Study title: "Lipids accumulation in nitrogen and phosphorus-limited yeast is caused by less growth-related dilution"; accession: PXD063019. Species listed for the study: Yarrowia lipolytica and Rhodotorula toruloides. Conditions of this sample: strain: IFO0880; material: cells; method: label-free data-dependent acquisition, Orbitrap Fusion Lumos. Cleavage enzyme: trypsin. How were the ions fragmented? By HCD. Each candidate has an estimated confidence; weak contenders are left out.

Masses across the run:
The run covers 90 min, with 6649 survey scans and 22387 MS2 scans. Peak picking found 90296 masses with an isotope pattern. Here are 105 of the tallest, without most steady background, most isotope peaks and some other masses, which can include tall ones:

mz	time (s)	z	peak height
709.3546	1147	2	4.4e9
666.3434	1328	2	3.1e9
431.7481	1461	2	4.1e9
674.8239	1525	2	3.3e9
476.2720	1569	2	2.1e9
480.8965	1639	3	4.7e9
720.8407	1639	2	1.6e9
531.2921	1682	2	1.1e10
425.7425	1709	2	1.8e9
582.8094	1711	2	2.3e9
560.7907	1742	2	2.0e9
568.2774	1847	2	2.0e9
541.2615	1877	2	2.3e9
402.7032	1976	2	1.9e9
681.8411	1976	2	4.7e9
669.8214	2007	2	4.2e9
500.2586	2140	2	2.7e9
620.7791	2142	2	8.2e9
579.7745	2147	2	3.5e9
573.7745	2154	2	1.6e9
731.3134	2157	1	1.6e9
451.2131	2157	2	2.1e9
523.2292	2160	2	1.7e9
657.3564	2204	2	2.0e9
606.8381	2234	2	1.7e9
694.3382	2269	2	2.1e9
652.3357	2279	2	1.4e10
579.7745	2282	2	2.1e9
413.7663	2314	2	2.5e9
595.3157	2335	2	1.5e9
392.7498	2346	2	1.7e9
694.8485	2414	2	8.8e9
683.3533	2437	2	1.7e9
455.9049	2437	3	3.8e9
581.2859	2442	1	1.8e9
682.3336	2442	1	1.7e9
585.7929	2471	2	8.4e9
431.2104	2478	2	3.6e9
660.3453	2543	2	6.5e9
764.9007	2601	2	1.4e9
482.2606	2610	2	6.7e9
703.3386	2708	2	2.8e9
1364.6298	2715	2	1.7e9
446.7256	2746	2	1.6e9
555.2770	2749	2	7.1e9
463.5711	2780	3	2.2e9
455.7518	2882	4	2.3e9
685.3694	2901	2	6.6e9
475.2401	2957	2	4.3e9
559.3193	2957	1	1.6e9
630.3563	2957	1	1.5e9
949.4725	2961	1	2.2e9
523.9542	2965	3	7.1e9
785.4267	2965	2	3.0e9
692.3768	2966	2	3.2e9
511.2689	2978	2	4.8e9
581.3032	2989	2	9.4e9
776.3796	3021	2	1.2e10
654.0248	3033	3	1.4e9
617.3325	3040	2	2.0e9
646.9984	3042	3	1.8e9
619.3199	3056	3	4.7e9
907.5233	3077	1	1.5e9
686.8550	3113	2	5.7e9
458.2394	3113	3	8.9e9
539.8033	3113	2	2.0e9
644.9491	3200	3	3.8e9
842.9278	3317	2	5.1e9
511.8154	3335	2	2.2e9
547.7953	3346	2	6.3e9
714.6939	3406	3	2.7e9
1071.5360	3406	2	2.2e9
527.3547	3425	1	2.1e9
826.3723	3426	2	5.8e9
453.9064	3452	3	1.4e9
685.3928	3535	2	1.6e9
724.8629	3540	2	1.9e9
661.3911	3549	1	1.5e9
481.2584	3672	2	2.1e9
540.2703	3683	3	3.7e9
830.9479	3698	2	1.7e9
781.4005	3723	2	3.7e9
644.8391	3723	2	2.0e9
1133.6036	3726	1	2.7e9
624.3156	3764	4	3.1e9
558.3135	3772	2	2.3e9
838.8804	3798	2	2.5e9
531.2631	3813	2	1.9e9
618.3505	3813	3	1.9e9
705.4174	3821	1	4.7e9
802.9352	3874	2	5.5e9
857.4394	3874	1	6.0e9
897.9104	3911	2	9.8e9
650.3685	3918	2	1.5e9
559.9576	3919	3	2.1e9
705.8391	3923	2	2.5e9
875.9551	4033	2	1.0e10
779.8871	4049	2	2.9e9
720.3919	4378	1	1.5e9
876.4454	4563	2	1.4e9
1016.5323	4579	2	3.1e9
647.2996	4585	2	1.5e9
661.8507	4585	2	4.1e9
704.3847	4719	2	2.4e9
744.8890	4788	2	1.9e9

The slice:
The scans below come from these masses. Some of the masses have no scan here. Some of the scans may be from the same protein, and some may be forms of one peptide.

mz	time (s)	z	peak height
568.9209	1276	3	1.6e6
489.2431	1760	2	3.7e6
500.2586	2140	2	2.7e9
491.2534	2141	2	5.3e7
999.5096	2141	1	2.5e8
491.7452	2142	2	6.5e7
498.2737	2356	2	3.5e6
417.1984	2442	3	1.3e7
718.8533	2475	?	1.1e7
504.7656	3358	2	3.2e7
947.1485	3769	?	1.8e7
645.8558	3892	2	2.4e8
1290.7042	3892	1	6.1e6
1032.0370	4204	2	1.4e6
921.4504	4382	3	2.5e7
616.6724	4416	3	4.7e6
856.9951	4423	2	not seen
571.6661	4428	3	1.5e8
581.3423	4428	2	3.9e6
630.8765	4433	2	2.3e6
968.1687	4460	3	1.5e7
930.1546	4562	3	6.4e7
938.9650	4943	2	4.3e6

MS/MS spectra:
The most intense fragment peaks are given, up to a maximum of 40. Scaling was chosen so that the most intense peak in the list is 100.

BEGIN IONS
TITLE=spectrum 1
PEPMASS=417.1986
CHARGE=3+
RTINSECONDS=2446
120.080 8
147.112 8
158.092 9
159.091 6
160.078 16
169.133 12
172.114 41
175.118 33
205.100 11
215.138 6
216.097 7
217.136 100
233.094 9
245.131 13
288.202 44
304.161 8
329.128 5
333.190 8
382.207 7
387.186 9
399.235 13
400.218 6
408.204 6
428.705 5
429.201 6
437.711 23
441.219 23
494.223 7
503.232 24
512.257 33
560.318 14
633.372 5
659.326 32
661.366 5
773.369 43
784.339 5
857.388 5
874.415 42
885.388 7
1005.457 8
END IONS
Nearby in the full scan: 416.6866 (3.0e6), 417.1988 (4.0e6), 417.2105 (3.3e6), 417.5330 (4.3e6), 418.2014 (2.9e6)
Leading candidate: MIMTNFAHER, probability 0.99
Labelled peaks: {"imm. F": 120.080, "y1-17": 158.092, "y1": 175.118, "int MT-28": 205.100, "int TN": 216.097, "a2": 217.136, "int MT": 233.094, "b2": 245.131, "y2": 304.161, "y6^2": 387.186, "y7-18^2": 428.705, "y7-17^2": 429.201, "y7^2": 437.711, "y3": 441.219, "y8-18^2": 494.223, "y8^2": 503.232, "y4": 512.257, "y5": 659.326, "y6": 773.369, "y7-17": 857.388, "y7": 874.415, "y8": 1005.457}

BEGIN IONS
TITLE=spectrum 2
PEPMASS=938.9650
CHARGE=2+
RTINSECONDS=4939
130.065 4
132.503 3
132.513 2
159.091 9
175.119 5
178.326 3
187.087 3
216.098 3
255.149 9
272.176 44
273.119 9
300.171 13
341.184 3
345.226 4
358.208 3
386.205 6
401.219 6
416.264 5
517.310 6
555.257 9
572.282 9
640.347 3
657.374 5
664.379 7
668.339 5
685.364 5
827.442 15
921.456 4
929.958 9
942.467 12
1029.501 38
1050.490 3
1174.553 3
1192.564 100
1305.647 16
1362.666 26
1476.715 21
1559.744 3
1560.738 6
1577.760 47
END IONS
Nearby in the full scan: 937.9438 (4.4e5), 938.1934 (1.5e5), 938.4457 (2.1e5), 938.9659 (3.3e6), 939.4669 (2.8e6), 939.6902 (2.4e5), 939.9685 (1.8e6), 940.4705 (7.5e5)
Leading candidate: WITNGIYSDYFTAAVR, probability 0.99
Labelled peaks: {"imm. W": 159.091, "y1": 175.119, "int TN": 216.098, "a2": 272.176, "int TNG": 273.119, "b2": 300.171, "y3": 345.226, "int ITNG": 386.205, "b3": 401.219, "y4": 416.264, "y5": 517.310, "b5-17": 555.257, "b5": 572.282, "a6": 657.374, "y6": 664.379, "b6-17": 668.339, "b6": 685.364, "y7": 827.442, "p-18^2": 929.958, "y8": 942.467, "y9": 1029.501, "b9": 1050.490, "y10-18": 1174.553, "y10": 1192.564, "y11": 1305.647, "y12": 1362.666, "y13": 1476.715, "y14-18": 1559.744, "y14-17": 1560.738, "y14": 1577.760}

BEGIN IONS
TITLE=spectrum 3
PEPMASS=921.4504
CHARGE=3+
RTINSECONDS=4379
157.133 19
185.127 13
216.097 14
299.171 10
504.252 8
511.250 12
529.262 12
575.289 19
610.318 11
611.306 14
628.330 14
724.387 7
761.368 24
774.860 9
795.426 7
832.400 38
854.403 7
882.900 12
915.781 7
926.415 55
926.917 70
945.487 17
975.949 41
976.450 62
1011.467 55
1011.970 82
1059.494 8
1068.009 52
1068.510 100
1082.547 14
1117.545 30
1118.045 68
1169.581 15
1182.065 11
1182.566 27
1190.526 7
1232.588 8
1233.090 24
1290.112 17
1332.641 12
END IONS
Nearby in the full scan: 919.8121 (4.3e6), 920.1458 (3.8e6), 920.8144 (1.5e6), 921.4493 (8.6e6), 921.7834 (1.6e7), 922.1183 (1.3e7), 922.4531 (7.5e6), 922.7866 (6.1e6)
Leading candidate: ALNTEVLAVSTDSEYSHLAWANTNR, probability 0.99
Labelled peaks: {"a2": 157.133, "b2": 185.127, "int NT": 216.097, "b3": 299.171, "y4": 504.252, "b5-18": 511.250, "b5": 529.262, "y5": 575.289, "b6-18": 610.318, "b6-17": 611.306, "b6": 628.330, "b7-17": 724.387, "y6": 761.368, "y13^2": 774.860, "b8-17": 795.426, "y7": 832.400, "y15^2": 882.900, "p-17^3": 915.781, "y16^2": 926.415, "y16^2 iso1": 926.917, "y8": 945.487, "y17^2": 975.949, "y17^2 iso1": 976.450, "y18^2": 1011.467, "y18^2 iso1": 1011.970, "y19-17^2": 1059.494, "y19^2": 1068.009, "y19^2 iso1": 1068.510, "y9": 1082.547, "y20^2": 1117.545, "y20^2 iso1": 1118.045, "y10": 1169.581, "y21^2": 1182.065, "y21^2 iso1": 1182.566, "y22^2": 1232.588, "y11": 1332.641}

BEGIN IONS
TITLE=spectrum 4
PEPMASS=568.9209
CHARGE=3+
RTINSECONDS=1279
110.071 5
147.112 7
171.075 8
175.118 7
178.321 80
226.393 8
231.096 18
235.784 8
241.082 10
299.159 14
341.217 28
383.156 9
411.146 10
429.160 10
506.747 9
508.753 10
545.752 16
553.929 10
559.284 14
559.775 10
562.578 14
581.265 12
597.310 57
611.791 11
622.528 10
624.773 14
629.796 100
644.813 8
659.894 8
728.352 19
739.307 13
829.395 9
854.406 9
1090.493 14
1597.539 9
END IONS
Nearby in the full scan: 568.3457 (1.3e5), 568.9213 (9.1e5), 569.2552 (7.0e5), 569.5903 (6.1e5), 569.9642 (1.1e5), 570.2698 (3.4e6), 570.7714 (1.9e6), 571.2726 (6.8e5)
Leading candidate: EESTPASSSTMPTSHR, probability 0.90
Labelled peaks: {"imm. H": 110.071, "y1": 175.118, "a2": 231.096, "b2-18": 241.082, "y5^2": 299.159, "b4-18": 429.160, "y10^2": 545.752, "y11^2": 581.265, "y5": 597.310, "y12^2": 629.796, "y6": 728.352, "y7": 829.395, "y10": 1090.493}

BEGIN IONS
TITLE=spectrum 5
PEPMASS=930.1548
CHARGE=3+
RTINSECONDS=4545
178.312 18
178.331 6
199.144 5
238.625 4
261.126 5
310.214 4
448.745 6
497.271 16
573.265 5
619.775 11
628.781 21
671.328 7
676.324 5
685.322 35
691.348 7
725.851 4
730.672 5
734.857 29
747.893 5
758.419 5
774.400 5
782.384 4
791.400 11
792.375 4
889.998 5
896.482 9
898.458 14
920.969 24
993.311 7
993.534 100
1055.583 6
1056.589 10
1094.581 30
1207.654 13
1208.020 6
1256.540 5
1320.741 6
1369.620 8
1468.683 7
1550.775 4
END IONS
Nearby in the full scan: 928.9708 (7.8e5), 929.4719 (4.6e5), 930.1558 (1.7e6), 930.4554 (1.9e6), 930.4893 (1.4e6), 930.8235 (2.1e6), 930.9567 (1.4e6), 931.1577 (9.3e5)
Leading candidate: SPSSPHYSPSTQIVLITPPPVDAEIR, probability 0.90
Labelled peaks: {"y8^2": 448.745, "y9^2": 497.271, "b12-18^2": 619.775, "b12^2": 628.781, "b13-18^2": 676.324, "b13^2": 685.322, "b14-18^2": 725.851, "b14^2": 734.857, "b15-18^2": 782.384, "b15^2": 791.400, "y8": 896.482, "b17^2": 898.458, "y9": 993.534, "y10": 1094.581, "y11": 1207.654, "b12": 1256.540, "y12": 1320.741, "b13": 1369.620}

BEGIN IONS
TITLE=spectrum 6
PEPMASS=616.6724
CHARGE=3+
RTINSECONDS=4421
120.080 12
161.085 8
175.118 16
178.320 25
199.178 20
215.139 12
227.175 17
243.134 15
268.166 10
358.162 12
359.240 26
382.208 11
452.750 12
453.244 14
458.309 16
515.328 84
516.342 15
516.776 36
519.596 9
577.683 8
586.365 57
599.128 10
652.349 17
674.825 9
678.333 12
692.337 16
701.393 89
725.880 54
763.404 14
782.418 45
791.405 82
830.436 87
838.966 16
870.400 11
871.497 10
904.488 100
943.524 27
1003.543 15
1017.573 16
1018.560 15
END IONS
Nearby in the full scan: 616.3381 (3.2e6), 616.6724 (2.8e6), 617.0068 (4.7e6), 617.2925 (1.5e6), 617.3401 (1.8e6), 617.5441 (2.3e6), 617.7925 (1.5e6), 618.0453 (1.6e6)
Leading candidate: ISRDYGVLLEDAGVALR selected as M+1, probability 0.99
Labelled peaks: {"y1": 175.118, "int LL-28": 199.178, "int LE-28": 215.139, "int LL": 227.175, "int LE": 243.134, "int LED": 358.162, "y3": 359.240, "b8^2": 452.750, "y4": 458.309, "y5": 515.328, "y6": 586.365, "b6": 692.337, "y7": 701.393, "a7": 763.404, "b7": 791.405, "y8": 830.436, "b8": 904.488, "y9": 943.524, "b9": 1017.573}

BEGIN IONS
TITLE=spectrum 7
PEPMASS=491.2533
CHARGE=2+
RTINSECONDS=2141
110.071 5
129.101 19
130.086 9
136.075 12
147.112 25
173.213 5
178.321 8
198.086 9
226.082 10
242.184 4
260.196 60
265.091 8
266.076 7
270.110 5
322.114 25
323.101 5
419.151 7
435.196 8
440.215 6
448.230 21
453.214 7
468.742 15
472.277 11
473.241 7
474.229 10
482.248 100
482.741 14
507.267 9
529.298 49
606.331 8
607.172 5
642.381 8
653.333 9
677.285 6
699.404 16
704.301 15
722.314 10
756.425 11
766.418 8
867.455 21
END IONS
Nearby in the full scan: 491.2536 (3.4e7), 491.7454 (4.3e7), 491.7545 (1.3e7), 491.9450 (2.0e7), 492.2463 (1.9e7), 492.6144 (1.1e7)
Leading candidate: NE(-18.01)GGLGPDLK, probability 0.90
Labelled peaks: {"y1-18": 129.101, "y1-17": 130.086, "y1": 147.112, "a2": 198.086, "b2": 226.082, "y2-18": 242.184, "y2": 260.196, "b3-18": 265.091, "b3-17": 266.076, "int GPD": 270.110, "b4-18": 322.114, "b4-17": 323.101, "b5-18": 435.196, "b5": 453.214, "y4": 472.277, "p-18^2": 482.248, "p-17^2": 482.741, "y5": 529.298, "y6": 642.381, "y7": 699.404, "b8-18": 704.301, "b8": 722.314, "y8": 756.425, "y9": 867.455}

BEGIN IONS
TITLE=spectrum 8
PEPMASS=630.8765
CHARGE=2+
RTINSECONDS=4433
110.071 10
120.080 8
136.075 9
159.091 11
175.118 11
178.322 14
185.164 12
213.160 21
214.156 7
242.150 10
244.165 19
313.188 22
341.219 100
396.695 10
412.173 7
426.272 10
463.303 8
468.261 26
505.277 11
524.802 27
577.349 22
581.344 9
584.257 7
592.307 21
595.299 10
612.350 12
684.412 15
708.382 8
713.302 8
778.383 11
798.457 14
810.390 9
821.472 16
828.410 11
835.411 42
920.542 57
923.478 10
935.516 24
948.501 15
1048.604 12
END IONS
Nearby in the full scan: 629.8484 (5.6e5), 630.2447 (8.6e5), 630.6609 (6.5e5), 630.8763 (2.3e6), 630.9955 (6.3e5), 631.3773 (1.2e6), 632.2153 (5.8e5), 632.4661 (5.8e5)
Leading candidate: VLIHNPFVPPK, probability 0.99
Labelled peaks: {"imm. H": 110.071, "imm. F": 120.080, "a2": 185.164, "b2": 213.160, "y2": 244.165, "y3": 341.219, "b4": 463.303, "y8^2": 468.261, "y9^2": 524.802, "b5": 577.349, "y10^2": 581.344, "y6": 684.412, "y7": 798.457, "b7": 821.472, "b8": 920.542, "y8": 935.516, "y9": 1048.604}

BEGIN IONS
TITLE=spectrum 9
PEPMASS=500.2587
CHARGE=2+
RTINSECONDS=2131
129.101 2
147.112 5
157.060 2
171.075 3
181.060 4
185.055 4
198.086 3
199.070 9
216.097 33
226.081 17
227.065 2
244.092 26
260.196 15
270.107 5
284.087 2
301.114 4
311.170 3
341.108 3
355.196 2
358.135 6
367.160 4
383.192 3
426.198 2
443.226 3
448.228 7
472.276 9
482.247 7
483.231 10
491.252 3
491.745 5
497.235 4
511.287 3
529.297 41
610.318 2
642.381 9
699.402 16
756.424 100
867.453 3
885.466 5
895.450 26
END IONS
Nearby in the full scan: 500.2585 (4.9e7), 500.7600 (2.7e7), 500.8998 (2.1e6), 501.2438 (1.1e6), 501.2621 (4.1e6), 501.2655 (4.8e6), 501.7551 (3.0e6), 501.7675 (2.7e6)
Against scan 7, this peptide measures about 18.01 Da heavier. The peaks in common include that scan's y1, y2, y4, y5, y6, y7 and y8. Moved by the same mass: scan 7's b2 to 244.092, y9 to 885.466.
Leading candidate: NEGGLGPDLK, probability 0.99
Labelled peaks: {"y1-18": 129.101, "y1": 147.112, "a2": 216.097, "b2-18": 226.081, "b2-17": 227.065, "b2": 244.092, "y2": 260.196, "int GPD": 270.107, "b3-17": 284.087, "b3": 301.114, "b4-17": 341.108, "b4": 358.135, "int LGPD": 383.192, "y4": 472.276, "p-18^2": 491.252, "p-17^2": 491.745, "y5-18": 511.287, "y5": 529.297, "y6": 642.381, "y7": 699.402, "y8": 756.424, "y9-18": 867.453, "y9": 885.466}

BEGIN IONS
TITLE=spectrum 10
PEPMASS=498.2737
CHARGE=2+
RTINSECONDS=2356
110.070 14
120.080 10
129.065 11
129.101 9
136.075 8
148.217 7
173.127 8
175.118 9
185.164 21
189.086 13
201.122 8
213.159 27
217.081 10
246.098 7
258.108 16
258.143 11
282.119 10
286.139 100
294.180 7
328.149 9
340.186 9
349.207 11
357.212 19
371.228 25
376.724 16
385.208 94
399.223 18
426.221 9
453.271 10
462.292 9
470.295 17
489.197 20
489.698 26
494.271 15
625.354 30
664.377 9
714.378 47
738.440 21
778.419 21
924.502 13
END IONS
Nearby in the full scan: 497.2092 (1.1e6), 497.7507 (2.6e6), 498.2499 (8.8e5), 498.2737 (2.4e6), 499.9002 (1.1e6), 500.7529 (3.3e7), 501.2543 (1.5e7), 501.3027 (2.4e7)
Leading candidate: AGEIYLTTK, probability 0.99
Labelled peaks: {"b2": 129.065, "y1-18": 129.101, "imm. Y": 136.075, "b3": 258.108, "y3": 349.207, "y4": 462.292, "y5": 625.354, "y6": 738.440, "y8": 924.502}

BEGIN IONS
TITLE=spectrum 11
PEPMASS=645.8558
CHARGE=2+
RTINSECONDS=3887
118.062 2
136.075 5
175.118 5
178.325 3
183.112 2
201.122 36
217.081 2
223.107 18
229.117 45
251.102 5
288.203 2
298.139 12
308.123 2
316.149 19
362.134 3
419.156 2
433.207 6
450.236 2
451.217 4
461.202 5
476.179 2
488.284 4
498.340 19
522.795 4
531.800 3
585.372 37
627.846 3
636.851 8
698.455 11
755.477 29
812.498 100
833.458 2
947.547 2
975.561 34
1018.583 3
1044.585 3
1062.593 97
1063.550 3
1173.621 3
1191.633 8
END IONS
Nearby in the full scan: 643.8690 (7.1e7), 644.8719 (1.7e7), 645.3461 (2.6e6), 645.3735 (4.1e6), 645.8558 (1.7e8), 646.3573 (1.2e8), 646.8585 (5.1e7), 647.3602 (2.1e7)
Leading candidate: VESYGGLSPLLR, probability 0.99
Labelled peaks: {"imm. Y": 136.075, "y1": 175.118, "a2": 201.122, "int ES": 217.081, "int SY-28": 223.107, "b2": 229.117, "int SY": 251.102, "y2": 288.203, "b3-18": 298.139, "int SYG": 308.123, "b3": 316.149, "b4-18": 461.202, "y9^2": 488.284, "y4": 498.340, "y10-18^2": 522.795, "y10^2": 531.800, "y5": 585.372, "p-18^2": 636.851, "y6": 698.455, "y7": 755.477, "y8": 812.498, "y9": 975.561, "y10-18": 1044.585, "y10": 1062.593, "y11-18": 1173.621, "y11": 1191.633}

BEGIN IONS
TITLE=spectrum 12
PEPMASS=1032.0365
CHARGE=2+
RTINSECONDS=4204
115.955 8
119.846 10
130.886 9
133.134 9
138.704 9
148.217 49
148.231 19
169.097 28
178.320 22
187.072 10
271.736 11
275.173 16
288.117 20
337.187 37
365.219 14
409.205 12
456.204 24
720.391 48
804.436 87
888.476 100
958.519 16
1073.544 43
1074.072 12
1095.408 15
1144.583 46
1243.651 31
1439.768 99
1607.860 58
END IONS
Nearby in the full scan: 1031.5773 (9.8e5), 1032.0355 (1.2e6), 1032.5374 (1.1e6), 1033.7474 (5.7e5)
Leading candidate: DATPAPAPVVADAEEAVALAGK, probability 0.90
Labelled peaks: {"int PA": 169.097, "b2": 187.072, "y3": 275.173, "b3": 288.117, "int PAPA": 337.187, "int PAPV": 365.219, "b5": 456.204, "y15^2": 720.391, "y17^2": 804.436, "y19^2": 888.476, "y10": 958.519, "y11": 1073.544, "y12": 1144.583, "y13": 1243.651, "y15": 1439.768, "y17": 1607.860}

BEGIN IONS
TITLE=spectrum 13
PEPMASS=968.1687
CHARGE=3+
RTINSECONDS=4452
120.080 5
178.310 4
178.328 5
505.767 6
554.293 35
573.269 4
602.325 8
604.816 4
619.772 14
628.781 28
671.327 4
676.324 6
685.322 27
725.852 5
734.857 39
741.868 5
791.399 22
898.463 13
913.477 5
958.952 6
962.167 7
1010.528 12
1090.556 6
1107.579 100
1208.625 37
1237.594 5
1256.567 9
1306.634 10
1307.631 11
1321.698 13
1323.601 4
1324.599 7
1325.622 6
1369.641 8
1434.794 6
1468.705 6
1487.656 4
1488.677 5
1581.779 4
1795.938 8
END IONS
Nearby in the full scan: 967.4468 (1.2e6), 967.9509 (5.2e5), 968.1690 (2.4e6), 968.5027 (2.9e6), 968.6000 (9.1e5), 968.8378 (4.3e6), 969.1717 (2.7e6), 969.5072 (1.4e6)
Compared with scan 5, this peptide measures about 114.04 Da heavier. Recurring here: scan 5's b12^2, b13, b13^2, b14^2, b15^2 and b17^2. Shifted by that mass, divided by the ion's charge: that scan's y8 to 1010.528 (y9 here), y8^2 to 505.767 (y9^2 here), y9 to 1107.579 (y10 here), y9^2 to 554.293 (y10^2 here), y10 to 1208.625 (y11 here).
Leading candidate: SPSSPHYSPSTQIVLITPPPVDAEIRN, probability 0.90
Labelled peaks: {"y9^2": 505.767, "y10^2": 554.293, "y5": 602.325, "y11^2": 604.816, "b12-18^2": 619.772, "b12^2": 628.781, "b13^2": 685.322, "b14-18^2": 725.852, "b14^2": 734.857, "b15^2": 791.399, "b17^2": 898.463, "y8": 913.477, "p-18^3": 962.167, "y9": 1010.528, "y10-17": 1090.556, "y10": 1107.579, "y11": 1208.625, "b13": 1369.641, "y13": 1434.794, "b14": 1468.705, "b15": 1581.779}

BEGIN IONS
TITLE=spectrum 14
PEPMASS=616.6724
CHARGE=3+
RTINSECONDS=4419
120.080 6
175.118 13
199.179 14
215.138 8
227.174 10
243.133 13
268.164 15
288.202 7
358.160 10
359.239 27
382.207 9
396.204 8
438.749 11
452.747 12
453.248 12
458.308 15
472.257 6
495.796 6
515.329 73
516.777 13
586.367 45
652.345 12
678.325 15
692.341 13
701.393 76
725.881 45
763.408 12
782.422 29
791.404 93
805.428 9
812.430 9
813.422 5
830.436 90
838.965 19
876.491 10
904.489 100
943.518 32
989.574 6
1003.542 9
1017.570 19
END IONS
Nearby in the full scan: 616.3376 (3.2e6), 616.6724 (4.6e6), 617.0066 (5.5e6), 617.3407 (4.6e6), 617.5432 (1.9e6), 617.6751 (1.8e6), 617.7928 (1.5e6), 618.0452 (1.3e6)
Leading candidate: ISRDYGVLLEDAGVALR selected as M+1, probability 0.99
Labelled peaks: {"y1": 175.118, "int LL-28": 199.179, "int LE-28": 215.138, "int LL": 227.174, "int LE": 243.133, "y2": 288.202, "int LED": 358.160, "y3": 359.239, "b7^2": 396.204, "b8^2": 452.747, "b8^2 iso1": 453.248, "y4": 458.308, "y5": 515.329, "y6": 586.367, "b6": 692.341, "y7": 701.393, "a7": 763.408, "b7": 791.404, "y8-18": 812.430, "y8": 830.436, "a8": 876.491, "b8": 904.489, "y9": 943.518, "a9": 989.574, "b9": 1017.570}

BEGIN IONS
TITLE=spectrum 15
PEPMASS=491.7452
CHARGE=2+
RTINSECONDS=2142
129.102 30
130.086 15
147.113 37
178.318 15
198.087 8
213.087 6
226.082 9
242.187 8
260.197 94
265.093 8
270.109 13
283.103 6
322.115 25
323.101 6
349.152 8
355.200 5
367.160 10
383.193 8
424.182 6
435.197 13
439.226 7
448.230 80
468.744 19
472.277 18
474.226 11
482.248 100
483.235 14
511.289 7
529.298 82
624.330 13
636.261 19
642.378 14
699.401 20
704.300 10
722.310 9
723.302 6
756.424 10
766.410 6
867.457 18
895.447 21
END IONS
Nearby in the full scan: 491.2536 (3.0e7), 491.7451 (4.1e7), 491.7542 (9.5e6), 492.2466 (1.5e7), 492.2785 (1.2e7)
Against scan 9, the neutral mass is about 17.03 Da lighter. Shared peaks include scan 9's y1, y2, y4, y5, y6, y7 and y8.
Leading candidate: N(-17.03)EGGLGPDLK, probability 0.75; anything else, probability 0.25
Labelled peaks: {"y1-18": 129.102, "y1-17": 130.086, "y1": 147.113, "int PD": 213.087, "y2-18": 242.187, "y2": 260.197, "int GPD": 270.109, "b4-18": 323.101, "int LGPD": 383.193, "y4": 472.277, "p-17^2": 483.235, "y5-18": 511.289, "y5": 529.298, "y6": 642.378, "y7": 699.401, "y8": 756.424, "y9-18": 867.457}

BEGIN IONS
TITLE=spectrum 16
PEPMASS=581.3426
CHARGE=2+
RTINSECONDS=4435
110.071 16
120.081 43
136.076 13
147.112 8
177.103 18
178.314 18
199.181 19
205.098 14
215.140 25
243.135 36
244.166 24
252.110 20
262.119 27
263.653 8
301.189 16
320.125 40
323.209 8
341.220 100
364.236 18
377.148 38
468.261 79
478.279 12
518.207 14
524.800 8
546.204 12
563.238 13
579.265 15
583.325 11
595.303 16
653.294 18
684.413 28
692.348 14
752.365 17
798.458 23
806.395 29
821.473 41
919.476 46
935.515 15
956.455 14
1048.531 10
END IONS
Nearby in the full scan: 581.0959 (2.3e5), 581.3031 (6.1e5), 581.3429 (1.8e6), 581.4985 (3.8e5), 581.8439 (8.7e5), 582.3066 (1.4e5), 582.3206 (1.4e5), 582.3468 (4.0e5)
Compared with scan 8, the neutral mass is about 99.07 Da lighter. Shared peaks include that scan's y2, y3, y6, y7, y8, y8^2 and y9^2. Shifted by that mass: that scan's b4 to 364.236 (b3 here), b5 to 478.279 (b4 here), b8 to 821.473 (b7 here).
Leading candidate: LIHNPFVPPK, probability 0.99
Labelled peaks: {"imm. H": 110.071, "imm. F": 120.081, "y1": 147.112, "a2": 199.181, "y2": 244.166, "int HN": 252.110, "y3-18": 323.209, "y3": 341.220, "b3": 364.236, "y8^2": 468.261, "b4": 478.279, "y9^2": 524.800, "y6": 684.413, "y7": 798.458, "b7": 821.473, "y8": 935.515}

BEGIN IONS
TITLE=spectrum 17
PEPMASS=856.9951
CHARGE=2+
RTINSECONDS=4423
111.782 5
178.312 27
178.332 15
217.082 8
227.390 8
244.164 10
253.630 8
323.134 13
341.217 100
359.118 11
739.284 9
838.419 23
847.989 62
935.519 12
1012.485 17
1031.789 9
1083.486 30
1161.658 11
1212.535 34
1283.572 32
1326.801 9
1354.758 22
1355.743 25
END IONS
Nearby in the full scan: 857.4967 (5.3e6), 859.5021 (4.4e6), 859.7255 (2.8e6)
Relative to scan 8, the neutral mass is about 452.24 Da heavier. Recurring here: that scan's y2, y3 and y8.
Leading candidate: QPNLVLIHNPFVPPK, probability 0.90
Labelled peaks: {"y2": 244.164, "b3-17": 323.134, "y3": 341.217, "p-18^2": 847.989, "y8": 935.519, "y10": 1161.658, "b12-18": 1354.758, "b12-17": 1355.743}

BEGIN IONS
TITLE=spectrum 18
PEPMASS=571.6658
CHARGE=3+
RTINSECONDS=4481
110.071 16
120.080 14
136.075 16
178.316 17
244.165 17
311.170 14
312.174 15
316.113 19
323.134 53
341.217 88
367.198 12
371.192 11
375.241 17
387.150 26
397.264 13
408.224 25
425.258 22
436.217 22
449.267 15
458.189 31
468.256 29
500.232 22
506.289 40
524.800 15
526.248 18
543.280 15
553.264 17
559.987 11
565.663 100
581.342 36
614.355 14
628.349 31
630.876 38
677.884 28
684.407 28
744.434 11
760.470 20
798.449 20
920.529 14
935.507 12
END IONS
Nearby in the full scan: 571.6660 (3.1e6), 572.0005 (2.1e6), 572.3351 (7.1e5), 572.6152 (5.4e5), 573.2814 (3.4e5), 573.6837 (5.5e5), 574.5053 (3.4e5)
Same neutral mass as scan 17, at another charge. The peaks in common include that scan's y2, y3 and y8.
Leading candidate: QPNLVLIHNPFVPPK, probability 0.99
Labelled peaks: {"imm. H": 110.071, "imm. F": 120.080, "y2": 244.165, "b3-17": 323.134, "y3": 341.217, "b4-17": 436.217, "b8-18^2": 449.267, "y8^2": 468.256, "b9-18^2": 506.289, "y9^2": 524.800, "p-18^3": 565.663, "y10^2": 581.342, "b11-18^2": 628.349, "y11^2": 630.876, "b12-18^2": 677.884, "y6": 684.407, "y13^2": 744.434, "b7-18": 760.470, "y7": 798.449, "y8": 935.507}

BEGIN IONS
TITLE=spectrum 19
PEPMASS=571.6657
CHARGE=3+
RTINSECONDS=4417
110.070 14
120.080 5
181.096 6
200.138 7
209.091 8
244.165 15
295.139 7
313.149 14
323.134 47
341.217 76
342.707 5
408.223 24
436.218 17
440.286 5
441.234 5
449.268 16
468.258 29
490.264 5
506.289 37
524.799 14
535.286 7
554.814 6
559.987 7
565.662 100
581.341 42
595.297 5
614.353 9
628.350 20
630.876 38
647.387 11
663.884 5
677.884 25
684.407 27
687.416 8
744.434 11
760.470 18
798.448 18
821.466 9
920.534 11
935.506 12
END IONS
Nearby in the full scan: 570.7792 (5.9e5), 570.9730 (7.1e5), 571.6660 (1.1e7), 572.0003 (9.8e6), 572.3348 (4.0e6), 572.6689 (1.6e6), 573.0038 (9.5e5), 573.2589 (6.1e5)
Same precursor as scan 18. Shared peaks include that scan's y6, y7, y8, y8^2, y9^2, y10^2, y11^2 and y13^2.
Leading candidate: QPNLVLIHNPFVPPK, probability 0.99
Labelled peaks: {"imm. H": 110.070, "imm. F": 120.080, "b2-17": 209.091, "y2": 244.165, "b3-17": 323.134, "y3": 341.217, "y6^2": 342.707, "b4-17": 436.218, "y4": 440.286, "b8-18^2": 449.268, "y8^2": 468.258, "b9-18^2": 506.289, "y9^2": 524.799, "b5-17": 535.286, "b10-18^2": 554.814, "p-18^3": 565.662, "y10^2": 581.341, "b11-18^2": 628.350, "y11^2": 630.876, "b6-18": 647.387, "b12-18^2": 677.884, "y6": 684.407, "y12^2": 687.416, "y13^2": 744.434, "b7-18": 760.470, "y7": 798.448, "y8": 935.506}

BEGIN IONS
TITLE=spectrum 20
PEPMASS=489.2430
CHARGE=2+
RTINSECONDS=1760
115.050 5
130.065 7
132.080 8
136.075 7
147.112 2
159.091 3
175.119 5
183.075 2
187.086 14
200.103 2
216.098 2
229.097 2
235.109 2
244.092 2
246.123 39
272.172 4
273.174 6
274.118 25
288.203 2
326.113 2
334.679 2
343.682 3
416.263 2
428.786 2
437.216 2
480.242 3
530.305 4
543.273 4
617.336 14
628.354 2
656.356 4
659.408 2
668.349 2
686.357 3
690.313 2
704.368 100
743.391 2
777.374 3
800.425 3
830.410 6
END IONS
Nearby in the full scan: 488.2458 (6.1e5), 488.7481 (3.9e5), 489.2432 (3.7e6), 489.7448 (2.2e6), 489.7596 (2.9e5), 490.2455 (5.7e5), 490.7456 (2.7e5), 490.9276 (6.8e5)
Leading candidate: SWSSNQLR, probability 0.98
Labelled peaks: {"imm. W": 159.091, "y1": 175.119, "a2": 246.123, "b2": 274.118, "y2": 288.203, "y6-18^2": 343.682, "y3": 416.263, "y7-17^2": 437.216, "p-18^2": 480.242, "y4": 530.305, "y5": 617.336, "y6-18": 686.357, "y6": 704.368}

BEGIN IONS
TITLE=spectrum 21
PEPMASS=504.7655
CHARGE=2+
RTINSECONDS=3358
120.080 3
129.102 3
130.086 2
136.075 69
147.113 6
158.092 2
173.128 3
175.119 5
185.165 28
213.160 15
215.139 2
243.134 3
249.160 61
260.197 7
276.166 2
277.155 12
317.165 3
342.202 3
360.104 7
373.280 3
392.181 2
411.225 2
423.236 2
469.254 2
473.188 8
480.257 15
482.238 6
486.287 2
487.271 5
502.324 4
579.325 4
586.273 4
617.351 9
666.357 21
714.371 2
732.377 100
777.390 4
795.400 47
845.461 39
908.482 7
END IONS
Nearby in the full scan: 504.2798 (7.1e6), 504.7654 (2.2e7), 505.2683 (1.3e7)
Leading candidate: YLDDELLK, probability 0.99
Labelled peaks: {"y1-18": 129.102, "y1-17": 130.086, "imm. Y": 136.075, "y1": 147.113, "int EL-28": 215.139, "int EL": 243.134, "a2": 249.160, "y2": 260.197, "b2": 277.155, "int DDE": 360.104, "y3": 373.280, "b3": 392.181, "y7^2": 423.236, "int LDDE": 473.188, "y4": 502.324, "y5": 617.351, "y6-18": 714.371, "y6": 732.377, "y7": 845.461}

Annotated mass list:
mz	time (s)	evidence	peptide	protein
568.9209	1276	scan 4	EESTPASSSTMPTSHR	alcohol dehydrogenase (A0A0K3CGK2)
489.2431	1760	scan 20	SWSSNQLR	alcohol dehydrogenase (A0A0K3CGK2)
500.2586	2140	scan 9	NEGGLGPDLK	thioredoxin-dependent peroxiredoxin (A0A0K3CAW1)
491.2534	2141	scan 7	NE(-18.01)GGLGPDLK	thioredoxin-dependent peroxiredoxin (A0A0K3CAW1)
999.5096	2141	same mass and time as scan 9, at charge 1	NEGGLGPDLK	thioredoxin-dependent peroxiredoxin (A0A0K3CAW1)
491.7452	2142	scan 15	N(-17.03)EGGLGPDLK (uncertain)	thioredoxin-dependent peroxiredoxin (A0A0K3CAW1), if the peptide is right
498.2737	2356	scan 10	AGEIYLTTK	RHTO0S06e04368g1_1 (A0A061B210)
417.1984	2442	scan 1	MIMTNFAHER	Putative acyl-CoA dehydrogenase (A0A0K3CB97)
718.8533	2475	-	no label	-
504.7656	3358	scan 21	YLDDELLK	alcohol dehydrogenase (A0A0K3CGK2)
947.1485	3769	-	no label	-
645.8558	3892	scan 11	VESYGGLSPLLR	RHTO0S06e04368g1_1 (A0A061B210)
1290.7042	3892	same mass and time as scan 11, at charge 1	VESYGGLSPLLR	RHTO0S06e04368g1_1 (A0A061B210)
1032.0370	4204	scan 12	DATPAPAPVVADAEEAVALAGK	BY PROTMAP: gi|342320571|gb|EGU12511.1| GDSL Lipase/Acylhydrolase [Rhodotorula glutinis ATCC 204091] (A0A0K3CGU2)
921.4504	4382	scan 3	ALNTEVLAVSTDSEYSHLAWANTNR	thioredoxin-dependent peroxiredoxin (A0A0K3CAW1)
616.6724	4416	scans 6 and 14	ISRDYGVLLEDAGVALR selected as M+1	thioredoxin-dependent peroxiredoxin (A0A0K3CAW1)
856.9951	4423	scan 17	QPNLVLIHNPFVPPK	RHTO0S06e04368g1_1 (A0A061B210)
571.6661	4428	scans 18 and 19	QPNLVLIHNPFVPPK	RHTO0S06e04368g1_1 (A0A061B210)
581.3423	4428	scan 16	LIHNPFVPPK	RHTO0S06e04368g1_1 (A0A061B210)
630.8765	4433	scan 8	VLIHNPFVPPK	RHTO0S06e04368g1_1 (A0A061B210)
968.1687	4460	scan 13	SPSSPHYSPSTQIVLITPPPVDAEIRN	BY PROTMAP: gi|342320571|gb|EGU12511.1| GDSL Lipase/Acylhydrolase [Rhodotorula glutinis ATCC 204091] (A0A0K3CGU2)
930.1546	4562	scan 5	SPSSPHYSPSTQIVLITPPPVDAEIR	BY PROTMAP: gi|342320571|gb|EGU12511.1| GDSL Lipase/Acylhydrolase [Rhodotorula glutinis ATCC 204091] (A0A0K3CGU2)
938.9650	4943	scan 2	WITNGIYSDYFTAAVR	Putative acyl-CoA dehydrogenase (A0A0K3CB97)

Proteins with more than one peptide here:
- Scans 1 and 2: 2 peptides of Putative acyl-CoA dehydrogenase (FGENESH: predicted gene_3.214, A0A0K3CB97). These scans cover residues 194-209 and 271-280 of its 434 residues.
- Scans 3, 6, 7, 9 and 14: 3 peptides of thioredoxin-dependent peroxiredoxin (FGENESH: predicted gene_2.715, A0A0K3CAW1). These scans cover residues 64-98 and 109-125 of its 225 residues. Scan 15 may belong here too.
- Scans 4, 20 and 21: 3 peptides of alcohol dehydrogenase (FGENESH: predicted gene_7.349, A0A0K3CGK2). These scans cover residues 21-28, 2023-2038 and 2439-2446 of its 2991 residues.
- Scans 5, 12 and 13: 3 peptides of BY PROTMAP: gi|342320571|gb|EGU12511.1| GDSL Lipase/Acylhydrolase [Rhodotorula glutinis ATCC 204091] (FGENESH: predicted gene_7.33, A0A0K3CGU2). These scans cover residues 241-262 and 539-565 of its 676 residues.
- Scans 8, 10, 11, 16, 17, 18 and 19: 5 peptides of RHTO0S06e04368g1_1 (RHTO0S_06e04368g, A0A061B210). These scans cover residues 72-80, 112-126 and 199-210 of its 312 residues.